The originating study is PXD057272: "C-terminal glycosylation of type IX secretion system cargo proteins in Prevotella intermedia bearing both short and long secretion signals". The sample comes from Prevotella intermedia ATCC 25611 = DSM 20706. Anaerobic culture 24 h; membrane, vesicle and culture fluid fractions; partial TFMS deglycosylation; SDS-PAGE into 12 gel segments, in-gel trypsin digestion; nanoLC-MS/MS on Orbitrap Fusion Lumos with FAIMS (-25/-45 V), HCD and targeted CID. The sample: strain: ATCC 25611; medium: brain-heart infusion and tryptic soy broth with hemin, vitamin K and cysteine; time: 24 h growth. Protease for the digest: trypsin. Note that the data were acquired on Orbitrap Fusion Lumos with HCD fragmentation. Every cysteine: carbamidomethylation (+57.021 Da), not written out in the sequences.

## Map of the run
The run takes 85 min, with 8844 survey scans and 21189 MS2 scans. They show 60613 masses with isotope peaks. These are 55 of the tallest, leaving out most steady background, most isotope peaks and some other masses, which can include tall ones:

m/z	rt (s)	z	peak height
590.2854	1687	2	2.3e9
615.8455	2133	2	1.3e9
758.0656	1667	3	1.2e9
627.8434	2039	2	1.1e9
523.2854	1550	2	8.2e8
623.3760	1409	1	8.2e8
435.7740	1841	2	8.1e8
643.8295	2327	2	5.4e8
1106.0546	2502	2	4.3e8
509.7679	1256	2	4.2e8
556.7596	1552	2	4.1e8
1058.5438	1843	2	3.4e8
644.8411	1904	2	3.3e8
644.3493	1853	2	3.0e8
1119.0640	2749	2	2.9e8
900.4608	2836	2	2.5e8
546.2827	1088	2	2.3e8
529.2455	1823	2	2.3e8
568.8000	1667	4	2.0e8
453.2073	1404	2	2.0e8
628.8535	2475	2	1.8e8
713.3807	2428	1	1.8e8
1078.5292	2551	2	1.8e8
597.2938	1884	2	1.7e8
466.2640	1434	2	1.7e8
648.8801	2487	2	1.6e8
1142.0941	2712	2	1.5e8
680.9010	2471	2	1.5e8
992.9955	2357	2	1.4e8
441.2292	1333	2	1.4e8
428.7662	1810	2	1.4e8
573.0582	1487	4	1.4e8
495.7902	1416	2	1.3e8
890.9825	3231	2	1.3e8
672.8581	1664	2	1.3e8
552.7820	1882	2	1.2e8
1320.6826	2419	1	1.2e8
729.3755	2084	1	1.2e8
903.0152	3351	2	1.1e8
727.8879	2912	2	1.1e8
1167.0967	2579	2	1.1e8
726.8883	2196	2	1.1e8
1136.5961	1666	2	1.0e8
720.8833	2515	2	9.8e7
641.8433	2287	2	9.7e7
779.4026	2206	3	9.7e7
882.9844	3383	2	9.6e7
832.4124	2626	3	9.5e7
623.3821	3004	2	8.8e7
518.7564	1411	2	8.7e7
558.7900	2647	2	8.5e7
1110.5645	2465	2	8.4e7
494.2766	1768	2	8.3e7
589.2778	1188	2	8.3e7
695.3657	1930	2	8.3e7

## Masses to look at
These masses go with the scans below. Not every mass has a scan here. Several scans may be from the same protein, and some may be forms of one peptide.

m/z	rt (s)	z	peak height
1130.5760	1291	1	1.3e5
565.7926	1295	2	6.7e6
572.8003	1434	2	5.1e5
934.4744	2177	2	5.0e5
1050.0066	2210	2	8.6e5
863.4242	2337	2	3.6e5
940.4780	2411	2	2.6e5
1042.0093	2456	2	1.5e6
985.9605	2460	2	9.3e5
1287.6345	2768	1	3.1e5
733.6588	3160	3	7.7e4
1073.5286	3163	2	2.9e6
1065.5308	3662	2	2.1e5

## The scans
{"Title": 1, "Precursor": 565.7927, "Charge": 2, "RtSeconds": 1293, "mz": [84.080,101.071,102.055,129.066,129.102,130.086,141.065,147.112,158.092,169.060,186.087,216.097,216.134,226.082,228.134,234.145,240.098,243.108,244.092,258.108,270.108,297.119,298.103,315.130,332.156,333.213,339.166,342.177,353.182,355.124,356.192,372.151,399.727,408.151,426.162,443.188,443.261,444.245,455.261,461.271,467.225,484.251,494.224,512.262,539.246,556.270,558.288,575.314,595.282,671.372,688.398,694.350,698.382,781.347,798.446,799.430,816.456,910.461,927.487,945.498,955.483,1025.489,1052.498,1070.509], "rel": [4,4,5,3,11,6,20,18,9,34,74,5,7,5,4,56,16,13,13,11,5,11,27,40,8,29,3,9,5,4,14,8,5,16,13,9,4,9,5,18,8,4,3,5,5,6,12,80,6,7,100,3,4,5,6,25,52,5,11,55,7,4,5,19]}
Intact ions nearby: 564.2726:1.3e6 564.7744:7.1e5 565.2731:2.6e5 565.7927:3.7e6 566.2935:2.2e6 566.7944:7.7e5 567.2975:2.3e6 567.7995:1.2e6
Peptide: ANEQLNQVSK (confident, 99%)
Protein: Outer membrane protein H (PI172_0086, A0AAD1BFQ7)
Peak labels:
ion	m/z
y6+	688.40
y5+	575.31
b2+	186.09
y2+	234.15
y8+	945.50
y7+	816.46
b3+	315.13
b2-NH3+	169.06
y3+	333.21
b3-NH3+	298.10
y7-NH3+	799.43
y1+	147.11
y4+	461.27
internal-EQ-H2O	240.10
internal-QLN	356.19
internal-NE	244.09
b4-NH3+	426.16
internal-NQ	243.11
y5-NH3+	558.29
y1-H2O+	129.10
b3-H2O+	297.12
internal-EQ	258.11
y8-H2O+	927.49
y4-NH3+	444.25
a2+	158.09
internal-NQV	342.18
b4+	443.19
internal-NEQ	372.15
y2-H2O+	216.13
y6-NH3+	671.37
y1-NH3+	130.09
y7-H2O+	798.45
b5+	556.27
internal-NE-H2O	226.08
internal-LNQV	455.26
y7-H2O++	399.73
internal-NE-CO	216.10
b7-NH3+	781.35
imm(E)	102.06
b5-NH3+	539.25
y4-H2O+	443.26
internal-QLNQ	484.25
internal-LN	228.13
imm(Q)	101.07
imm(K-NH3)	84.08

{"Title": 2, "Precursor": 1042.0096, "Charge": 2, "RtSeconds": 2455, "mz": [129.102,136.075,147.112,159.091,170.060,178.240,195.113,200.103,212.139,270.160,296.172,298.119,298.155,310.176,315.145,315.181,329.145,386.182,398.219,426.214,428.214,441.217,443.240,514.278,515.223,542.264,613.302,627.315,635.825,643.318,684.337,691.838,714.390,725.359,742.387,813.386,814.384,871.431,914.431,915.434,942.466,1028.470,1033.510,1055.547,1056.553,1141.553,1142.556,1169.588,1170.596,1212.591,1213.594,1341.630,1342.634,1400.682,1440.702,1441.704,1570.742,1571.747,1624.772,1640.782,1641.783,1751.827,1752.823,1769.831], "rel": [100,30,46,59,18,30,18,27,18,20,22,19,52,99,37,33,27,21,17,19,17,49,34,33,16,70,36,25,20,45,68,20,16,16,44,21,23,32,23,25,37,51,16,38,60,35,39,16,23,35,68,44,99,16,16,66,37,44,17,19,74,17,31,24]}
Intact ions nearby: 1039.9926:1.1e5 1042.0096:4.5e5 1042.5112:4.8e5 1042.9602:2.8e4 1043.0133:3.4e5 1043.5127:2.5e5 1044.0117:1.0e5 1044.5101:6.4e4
Peptide: KWQAEVEALNTEAATMYK (confident, 99%)
Protein: Outer membrane protein H (PI172_0086, A0AAD1BFQ7)
Peak labels:
ion	m/z
y1-H2O+	129.10
y2+	310.18
y4+	542.26
y6+	684.34
imm(W)	159.09
b2-NH3+	298.16
y9+	1028.47
y3+	441.22
y1+	147.11
b5+	643.32
b6+	742.39
y12+	1341.63
y10+ M+1	1142.56
b9+	1055.55
internal-WQ	315.15
b8+	942.47
y5+	613.30
y11+	1212.59
y10+	1141.55
b3+	443.24
b2+	315.18
b4+	514.28
b7+	871.43
y16-NH3+ M+1	1752.82
imm(Y)	136.08
internal-QAE	329.15
internal-QA	200.10
b11-NH3++	627.32
y8+ M+1	915.43
b10+ M+1	1170.60
y8+	914.43
internal-WQA	386.18
y7+	813.39
b12-NH3++	691.84
b11++	635.83
b3-NH3+	426.21
y15+	1640.78
y16-NH3+	1751.83
internal-QAEV	428.21
b6-NH3+	725.36
a6+	714.39
b10+	1169.59
internal-WQAE	515.22
y13+	1440.70

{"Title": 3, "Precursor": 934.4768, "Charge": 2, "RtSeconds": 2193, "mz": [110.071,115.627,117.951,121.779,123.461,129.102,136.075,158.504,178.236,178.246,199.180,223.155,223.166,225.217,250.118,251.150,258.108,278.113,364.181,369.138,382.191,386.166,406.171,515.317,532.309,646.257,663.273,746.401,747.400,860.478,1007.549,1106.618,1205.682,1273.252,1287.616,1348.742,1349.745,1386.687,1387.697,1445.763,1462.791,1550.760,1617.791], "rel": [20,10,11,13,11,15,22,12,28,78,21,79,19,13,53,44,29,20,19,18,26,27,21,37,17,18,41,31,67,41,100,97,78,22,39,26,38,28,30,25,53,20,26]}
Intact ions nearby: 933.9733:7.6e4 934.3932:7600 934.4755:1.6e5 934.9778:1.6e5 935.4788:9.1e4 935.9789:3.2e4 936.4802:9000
Peptide: NYQNE[Methyl]VVFLSQEQKK (probable, 90%)
Protein: Outer membrane protein H (PI172_0086, A0AAD1BFQ7)
Peak labels:
ion	m/z
y8+	1007.55
y9+	1106.62
y10+	1205.68
y6+	747.40
y12+	1462.79
a2+	250.12
b5+	663.27
y7+	860.48
y11+ M+1	1349.75
internal-NE[Methyl]	258.11
internal-QNE[Methyl]	386.17
y11+	1348.74
y12-NH3+	1445.76
imm(Y)	136.08
b3+	406.17
b2+	278.11
y4+	532.31
y1-H2O+	129.10

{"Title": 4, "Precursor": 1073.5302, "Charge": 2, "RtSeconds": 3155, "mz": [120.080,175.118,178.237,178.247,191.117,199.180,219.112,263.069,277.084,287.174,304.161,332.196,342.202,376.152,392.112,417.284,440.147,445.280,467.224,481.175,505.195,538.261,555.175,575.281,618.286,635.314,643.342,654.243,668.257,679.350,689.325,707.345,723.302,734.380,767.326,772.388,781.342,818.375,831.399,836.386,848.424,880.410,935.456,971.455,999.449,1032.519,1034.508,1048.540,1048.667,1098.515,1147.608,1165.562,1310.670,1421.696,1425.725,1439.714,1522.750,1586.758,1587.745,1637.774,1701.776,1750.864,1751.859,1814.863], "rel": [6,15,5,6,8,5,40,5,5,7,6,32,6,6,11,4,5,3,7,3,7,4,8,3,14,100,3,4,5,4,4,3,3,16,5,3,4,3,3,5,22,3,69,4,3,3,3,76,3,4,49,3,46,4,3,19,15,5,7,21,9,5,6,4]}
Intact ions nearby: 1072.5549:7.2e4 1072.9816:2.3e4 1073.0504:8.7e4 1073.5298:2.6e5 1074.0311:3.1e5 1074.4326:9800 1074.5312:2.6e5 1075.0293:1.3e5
Peptide: FALLDM[Oxidation]EYVLSNVPAYER (confident, 99%)
Protein: Outer membrane protein H (PI172_0086, A0AAD1BFQ7)
Peak labels:
ion	m/z
y5+	635.31
y9+	1048.54
y8+	935.46
y10+	1147.61
y11+	1310.67
b2+	219.11
b3+	332.20
y7+	848.42
y14-CH4SO+	1637.77
y12+	1439.71
y6+	734.38
y13-CH4SO+	1522.75
y1+	175.12
y5-NH3+	618.29
internal-DM[Oxidation]E	392.11
y14+	1701.78
a2+	191.12
internal-DM[Oxidation]EY	555.18
y3+	467.22
internal-LDM[Oxidation]E	505.20
internal-LLD	342.20
imm(F)	120.08
y2+	304.16
y15-CH4SO+ M+1	1751.86
internal-LDM[Oxidation]	376.15
internal-DM[Oxidation]	263.07
internal-M[Oxidation]EY	440.15
b7+	836.39
internal-M[Oxidation]E	277.08
y15-CH4SO+	1750.86
y13+	1586.76
b9+	1098.52
b6-H2O+	689.33
y15+	1814.86
a6+	679.35
y12-H2O+	1421.70
a8+	971.46
y4+	538.26
a4+	417.28
b8+	999.45
y7-NH3+	831.40
b7-CH4SO+	772.39
b7-H2O+	818.38
b6+	707.35
b6-CH4SO+	643.34
b4+	445.28

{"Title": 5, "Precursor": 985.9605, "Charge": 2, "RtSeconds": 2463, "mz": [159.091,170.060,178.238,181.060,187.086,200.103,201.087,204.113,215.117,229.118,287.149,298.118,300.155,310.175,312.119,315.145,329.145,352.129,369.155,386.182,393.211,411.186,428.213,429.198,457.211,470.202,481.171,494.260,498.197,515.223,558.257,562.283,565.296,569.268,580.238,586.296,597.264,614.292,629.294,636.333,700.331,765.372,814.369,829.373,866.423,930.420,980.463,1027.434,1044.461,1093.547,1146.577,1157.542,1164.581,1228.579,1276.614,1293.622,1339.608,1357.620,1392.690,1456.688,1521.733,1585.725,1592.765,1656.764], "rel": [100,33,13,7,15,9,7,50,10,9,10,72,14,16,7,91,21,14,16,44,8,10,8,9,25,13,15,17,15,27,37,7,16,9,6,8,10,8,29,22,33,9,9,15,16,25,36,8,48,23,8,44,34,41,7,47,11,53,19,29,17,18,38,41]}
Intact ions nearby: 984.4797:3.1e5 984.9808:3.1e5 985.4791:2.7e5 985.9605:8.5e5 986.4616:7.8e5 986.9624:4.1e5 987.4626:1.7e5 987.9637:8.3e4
Peptide: WQAEVEALNTEAATM[Oxidation]YK (confident, 99%)
Protein: Outer membrane protein H (PI172_0086, A0AAD1BFQ7)
Peak labels:
ion	m/z
imm(W)	159.09
b2+	315.15
b2-NH3+	298.12
y12+	1357.62
y9+	1044.46
y12-CH4SO+	1293.62
y10+	1157.54
b3+	386.18
y15+	1656.76
y11+	1228.58
y15-CH4SO+	1592.77
y4+	558.26
y9-CH4SO+	980.46
y11-CH4SO+	1164.58
y6+	700.33
y5+	629.29
y13+	1456.69
b4+	515.22
y8+	930.42
y3+	457.21
y10-CH4SO+	1093.55
y6-CH4SO+	636.33
internal-QAE	329.15
y13-CH4SO+	1392.69
y14+	1585.73
y4-CH4SO+	494.26
y14-CH4SO+	1521.73
b3-NH3+	369.16
y2+	310.18
y5-CH4SO+	565.30
y8-CH4SO+	866.42
y7+	829.37
b4-NH3+	498.20
internal-AEV	300.16
y12-H2O+	1339.61
a2+	287.15
b5-NH3+	597.26
internal-QA	200.10
y7-CH4SO+	765.37
internal-EV	229.12
b7+	814.37
internal-AEVE	429.20
b5+	614.29
a5+	586.30
y9-NH3+	1027.43
internal-QAEV	428.21
y3-CH4SO+	393.21
internal-AE	201.09

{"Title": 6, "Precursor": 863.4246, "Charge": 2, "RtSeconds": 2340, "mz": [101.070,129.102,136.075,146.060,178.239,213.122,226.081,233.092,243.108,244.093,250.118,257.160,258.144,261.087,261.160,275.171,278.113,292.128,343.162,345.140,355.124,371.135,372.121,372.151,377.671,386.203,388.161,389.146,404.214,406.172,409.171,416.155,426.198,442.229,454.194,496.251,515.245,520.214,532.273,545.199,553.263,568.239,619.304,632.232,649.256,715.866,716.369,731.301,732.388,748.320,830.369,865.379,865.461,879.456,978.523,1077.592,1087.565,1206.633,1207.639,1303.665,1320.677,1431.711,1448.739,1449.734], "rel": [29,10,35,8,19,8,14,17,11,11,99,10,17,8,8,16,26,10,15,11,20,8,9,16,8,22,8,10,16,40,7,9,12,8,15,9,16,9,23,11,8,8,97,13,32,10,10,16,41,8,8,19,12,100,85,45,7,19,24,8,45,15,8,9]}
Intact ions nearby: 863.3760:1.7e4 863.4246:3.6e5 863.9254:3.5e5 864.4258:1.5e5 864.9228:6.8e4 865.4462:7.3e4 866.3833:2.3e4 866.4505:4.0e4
Against scan 3, the neutral mass is about 142.10 Da lighter. Recurring here: that scan's b2+ and b3+. Moved by the same mass: that scan's y11+ to 1206.63 (y10+ here), y12+ to 1320.68 (y11+ here).
Peptide: NYQNEVVFLSQEQK (confident, 99%)
Protein: Outer membrane protein H (PI172_0086, A0AAD1BFQ7)
Peak labels:
ion	m/z
y7+	879.46
a2+	250.12
y5+	619.30
y8+	978.52
y9+	1077.59
y11+	1320.68
y6+	732.39
b3+	406.17
imm(Y)	136.08
b5+	649.26
imm(Q)	101.07
b2+	278.11
y10+ M+1	1207.64
y4+	532.27
y3-H2O+	386.20
y10+	1206.63
y2-NH3+	258.14
b6-NH3+	731.30
y4-NH3+	515.25
y2+	275.17
y3+	404.21
internal-QNE	372.15
y12-NH3+	1431.71
internal-NEV	343.16
internal-NE-H2O	226.08
b5-NH3+	632.23
internal-SQE	345.14
internal-QN	243.11
internal-NE	244.09
y2-H2O+	257.16
internal-YQ	292.13
y12-H2O++ M+1	716.37
y1-H2O+	129.10
y12-H2O++	715.87
b3-NH3+	389.15
y12+ M+1	1449.73
b4+	520.21
b7-NH3+	830.37
internal-FL	261.16
y12+	1448.74
b3-H2O+	388.16
b6+	748.32
b2-NH3+	261.09
internal-NEVV	442.23

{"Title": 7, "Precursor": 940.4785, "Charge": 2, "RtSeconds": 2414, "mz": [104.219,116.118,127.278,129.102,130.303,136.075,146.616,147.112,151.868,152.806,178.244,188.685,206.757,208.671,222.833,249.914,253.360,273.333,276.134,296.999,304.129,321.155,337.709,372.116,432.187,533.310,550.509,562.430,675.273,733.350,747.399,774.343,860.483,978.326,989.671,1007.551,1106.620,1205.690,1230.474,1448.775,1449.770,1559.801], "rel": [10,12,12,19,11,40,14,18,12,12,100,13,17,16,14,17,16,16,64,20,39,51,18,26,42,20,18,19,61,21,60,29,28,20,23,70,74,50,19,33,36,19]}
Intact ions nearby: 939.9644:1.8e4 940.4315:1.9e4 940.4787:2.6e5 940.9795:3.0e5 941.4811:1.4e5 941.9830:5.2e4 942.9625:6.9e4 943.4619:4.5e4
Relative to scan 3, the neutral mass is about 12.00 Da heavier. The peaks in common include scan 3's y6+, y7+, y8+, y9+ and y10+. Shifted by that mass: scan 3's b5+ to 675.27.
Peptide: [Delta:H(2)C(2)]-NYQNEVVFLSQEQKK (probable, 85%) or anything else (unlikely, 15%)
Protein: Outer membrane protein H (PI172_0086, A0AAD1BFQ7)
Peak labels:
ion	m/z
y9+	1106.62
y8+	1007.55
a2+	276.13
b5+	675.27
y6+	747.40
y10+	1205.69
b3+	432.19
imm(Y)	136.08
b2+	304.13
y12+ M+1	1449.77
y12+	1448.78
b6+	774.34
y7+	860.48
y13-NH3+	1559.80
y1-H2O+	129.10
y1+	147.11

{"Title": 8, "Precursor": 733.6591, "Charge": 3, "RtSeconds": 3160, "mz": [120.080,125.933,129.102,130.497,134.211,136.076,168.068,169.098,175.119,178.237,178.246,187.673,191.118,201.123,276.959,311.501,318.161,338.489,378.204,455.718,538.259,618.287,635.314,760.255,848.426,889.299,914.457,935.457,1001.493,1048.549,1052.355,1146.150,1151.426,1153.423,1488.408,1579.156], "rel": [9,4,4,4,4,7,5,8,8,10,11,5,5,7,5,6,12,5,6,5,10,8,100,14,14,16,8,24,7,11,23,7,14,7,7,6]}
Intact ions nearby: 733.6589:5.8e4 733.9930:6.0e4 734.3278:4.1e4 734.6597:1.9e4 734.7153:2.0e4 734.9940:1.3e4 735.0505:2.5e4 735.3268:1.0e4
Against scan 4, this peptide measures about 52.91 Da heavier. Shared peaks include that scan's y1+, y4+, y5+, y7+, y8+ and y9+. Shifted by that mass: that scan's b6+ to 760.26, b7+ to 889.30, b8+ to 1052.36, b9+ to 1151.43.
Peptide: FALLDM[Oxidation]EYVLSNVPAYER with an iron(III) ion in place of three protons (+52.911 Da); the site is not settled (probable, 90%)
Protein: Outer membrane protein H (PI172_0086, A0AAD1BFQ7)
Peak labels:
ion	m/z
y5+	635.31
y8+	935.46
b8+	1052.36
b7+	889.30
y7+	848.43
b9+	1151.43
b6+	760.26
y5++	318.16
y9+	1048.55
y4+	538.26
imm(F)	120.08
y1+	175.12
y5-NH3+	618.29
internal-PA	169.10
imm(Y)	136.08
internal-LS	201.12
a2+	191.12

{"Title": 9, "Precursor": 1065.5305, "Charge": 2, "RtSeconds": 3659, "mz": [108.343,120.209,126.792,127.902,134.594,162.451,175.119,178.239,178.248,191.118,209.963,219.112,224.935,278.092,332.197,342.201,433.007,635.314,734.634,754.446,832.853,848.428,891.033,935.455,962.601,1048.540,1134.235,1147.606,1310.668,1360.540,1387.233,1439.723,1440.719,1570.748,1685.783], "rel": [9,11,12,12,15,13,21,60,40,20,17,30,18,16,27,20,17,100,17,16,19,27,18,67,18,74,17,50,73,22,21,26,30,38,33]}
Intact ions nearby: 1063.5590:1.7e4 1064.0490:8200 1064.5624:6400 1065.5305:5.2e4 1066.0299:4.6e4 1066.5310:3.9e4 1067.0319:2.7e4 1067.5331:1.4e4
Against scan 4, the neutral mass is about 16.00 Da lighter. The peaks in common include that scan's y1+, y5+, y7+, y8+, y9+, y10+, y11+ and y12+. Shifted by that mass: scan 4's y13+ to 1570.75, y14+ to 1685.78.
Peptide: FALLDMEYVLSNVPAYER (confident, 99%)
Protein: Outer membrane protein H (PI172_0086, A0AAD1BFQ7)
Peak labels:
ion	m/z
y5+	635.31
y9+	1048.54
y11+	1310.67
y8+	935.46
y10+	1147.61
y13+	1570.75
y14+	1685.78
y12+ M+1	1440.72
b2+	219.11
y7+	848.43
b3+	332.20
y12+	1439.72
y1+	175.12
a2+	191.12
internal-LLD	342.20

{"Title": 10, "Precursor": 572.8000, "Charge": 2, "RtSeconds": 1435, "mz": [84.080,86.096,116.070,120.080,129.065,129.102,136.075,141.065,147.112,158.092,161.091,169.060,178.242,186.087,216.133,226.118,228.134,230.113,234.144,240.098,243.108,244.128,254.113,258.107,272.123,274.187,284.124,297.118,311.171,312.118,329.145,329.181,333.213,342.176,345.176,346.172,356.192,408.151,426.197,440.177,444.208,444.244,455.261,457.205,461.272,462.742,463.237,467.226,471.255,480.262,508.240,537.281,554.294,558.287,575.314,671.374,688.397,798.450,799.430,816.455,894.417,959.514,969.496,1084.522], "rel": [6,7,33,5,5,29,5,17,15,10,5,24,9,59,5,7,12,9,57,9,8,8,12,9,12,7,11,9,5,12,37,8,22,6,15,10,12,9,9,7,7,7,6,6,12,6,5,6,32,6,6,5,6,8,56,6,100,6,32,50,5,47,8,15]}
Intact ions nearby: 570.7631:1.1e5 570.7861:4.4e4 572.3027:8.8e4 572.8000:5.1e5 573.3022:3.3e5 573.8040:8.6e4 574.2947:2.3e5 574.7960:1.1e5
Compared with scan 1, this peptide measures about 14.01 Da heavier. The peaks in common include that scan's b2+, y1+, y2+, y3+, y4+, y5+, y6+ and y7+. Moved by the same mass: scan 1's b3+ to 329.15, b4+ to 457.21, y8+ to 959.51.
Peptide: ANE[Methyl]QLNQVSK (probable, 90%)
Protein: Outer membrane protein H (PI172_0086, A0AAD1BFQ7)
Peak labels:
ion	m/z
y6+	688.40
b2+	186.09
y2+	234.14
y5+	575.31
y7+	816.46
y8+	959.51
b3+	329.15
y8-H2O++	471.26
y7-NH3+	799.43
y1-H2O+	129.10
b2-NH3+	169.06
y3+	333.21
y1+	147.11
y4+	461.27
internal-E[Methyl]Q	272.12
internal-LN	228.13
internal-E[Methyl]Q-H2O	254.11
b3-NH3+	312.12
internal-QLN	356.19
a2+	158.09
internal-NE[Methyl]-H2O	240.10
internal-NE[Methyl]	258.11
internal-NE[Methyl]-CO	230.11
internal-NQ	243.11
y5-NH3+	558.29
internal-E[Methyl]Q-CO	244.13
imm(L/I)	86.10
b4-NH3+	440.18
y4-NH3+	444.24
b4+	457.21
internal-LNQV	455.26
y6-NH3+	671.37
imm(K-NH3)	84.08
internal-NQV	342.18
y7-H2O+	798.45
y8++	480.26
y2-H2O+	216.13
y9++	537.28

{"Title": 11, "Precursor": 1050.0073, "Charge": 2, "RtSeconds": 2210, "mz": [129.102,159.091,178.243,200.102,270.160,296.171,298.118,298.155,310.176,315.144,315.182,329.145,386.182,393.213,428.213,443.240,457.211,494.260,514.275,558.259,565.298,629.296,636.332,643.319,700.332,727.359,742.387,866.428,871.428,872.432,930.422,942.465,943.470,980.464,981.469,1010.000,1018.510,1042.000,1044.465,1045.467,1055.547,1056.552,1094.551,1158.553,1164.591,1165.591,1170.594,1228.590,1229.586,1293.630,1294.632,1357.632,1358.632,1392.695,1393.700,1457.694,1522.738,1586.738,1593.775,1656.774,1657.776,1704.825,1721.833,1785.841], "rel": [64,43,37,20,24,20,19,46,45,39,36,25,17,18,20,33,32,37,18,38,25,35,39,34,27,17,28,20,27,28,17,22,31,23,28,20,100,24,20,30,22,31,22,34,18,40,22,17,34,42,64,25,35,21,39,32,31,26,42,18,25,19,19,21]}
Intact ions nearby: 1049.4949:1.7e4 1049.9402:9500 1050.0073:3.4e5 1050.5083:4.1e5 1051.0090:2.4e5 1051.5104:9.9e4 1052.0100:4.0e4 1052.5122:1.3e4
Compared with scan 2, the neutral mass is about 16.00 Da heavier. The peaks in common include that scan's b3+, b4+, b5+, b6+, b7+, b8+, b9+ and y2+. Shifted by that mass: scan 2's y3+ to 457.21, y4+ to 558.26, y5+ to 629.30, y6+ to 700.33, y8+ to 930.42.
Peptide: KWQAEVEALNTEAATM[Oxidation]YK (confident, 99%)
Protein: Outer membrane protein H (PI172_0086, A0AAD1BFQ7)
Peak labels:
ion	m/z
y12-CH4SO+ M+1	1294.63
y1-H2O+	129.10
b2-NH3+	298.16
y2+	310.18
imm(W)	159.09
y12-CH4SO+	1293.63
y6-CH4SO+	636.33
y4+	558.26
y4-CH4SO+	494.26
b2+	315.18
y5+	629.30
y12+ M+1	1358.63
b5+	643.32
b3+	443.24
y3+	457.21
y9-CH4SO+ M+1	981.47
b6+	742.39
b7+ M+1	872.43
y6+	700.33
b7+	871.43
y15+ M+1	1657.78
y12+	1357.63
internal-QAE	329.15
y5-CH4SO+	565.30
y9-CH4SO+	980.46
b8+	942.47
b9+	1055.55
y13-CH4SO+	1392.70
internal-QAEV	428.21
y9+	1044.47
y8-CH4SO+	866.43
b4+	514.28
y3-CH4SO+	393.21
y11-CH4SO+	1164.59
y15+	1656.77
y11+	1228.59
internal-WQA	386.18
y8+	930.42

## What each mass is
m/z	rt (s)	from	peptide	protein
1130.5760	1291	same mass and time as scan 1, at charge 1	ANEQLNQVSK	Outer membrane protein H (A0AAD1BFQ7)
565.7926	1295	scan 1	ANEQLNQVSK	Outer membrane protein H (A0AAD1BFQ7)
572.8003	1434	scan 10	ANE[Methyl]QLNQVSK	Outer membrane protein H (A0AAD1BFQ7)
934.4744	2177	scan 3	NYQNE[Methyl]VVFLSQEQKK	Outer membrane protein H (A0AAD1BFQ7)
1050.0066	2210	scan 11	KWQAEVEALNTEAATM[Oxidation]YK	Outer membrane protein H (A0AAD1BFQ7)
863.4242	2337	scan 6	NYQNEVVFLSQEQK	Outer membrane protein H (A0AAD1BFQ7)
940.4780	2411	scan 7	[Delta:H(2)C(2)]-NYQNEVVFLSQEQKK	Outer membrane protein H (A0AAD1BFQ7)
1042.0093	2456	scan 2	KWQAEVEALNTEAATMYK	Outer membrane protein H (A0AAD1BFQ7)
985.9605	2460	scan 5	WQAEVEALNTEAATM[Oxidation]YK	Outer membrane protein H (A0AAD1BFQ7)
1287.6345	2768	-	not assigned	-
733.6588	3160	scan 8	FALLDM[Oxidation]EYVLSNVPAYER plus an iron(III) ion in place of three protons (+52.911 Da), site not determined	Outer membrane protein H (A0AAD1BFQ7)
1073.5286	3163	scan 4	FALLDM[Oxidation]EYVLSNVPAYER	Outer membrane protein H (A0AAD1BFQ7)
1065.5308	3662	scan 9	FALLDMEYVLSNVPAYER	Outer membrane protein H (A0AAD1BFQ7)

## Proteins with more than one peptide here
- Scans 1, 2, 3, 4, 5, 6, 7, 8, 9, 10 and 11: 6 peptides of Outer membrane protein H (PI172_0086, A0AAD1BFQ7). These scans cover residues 24-84 of its 174 residues.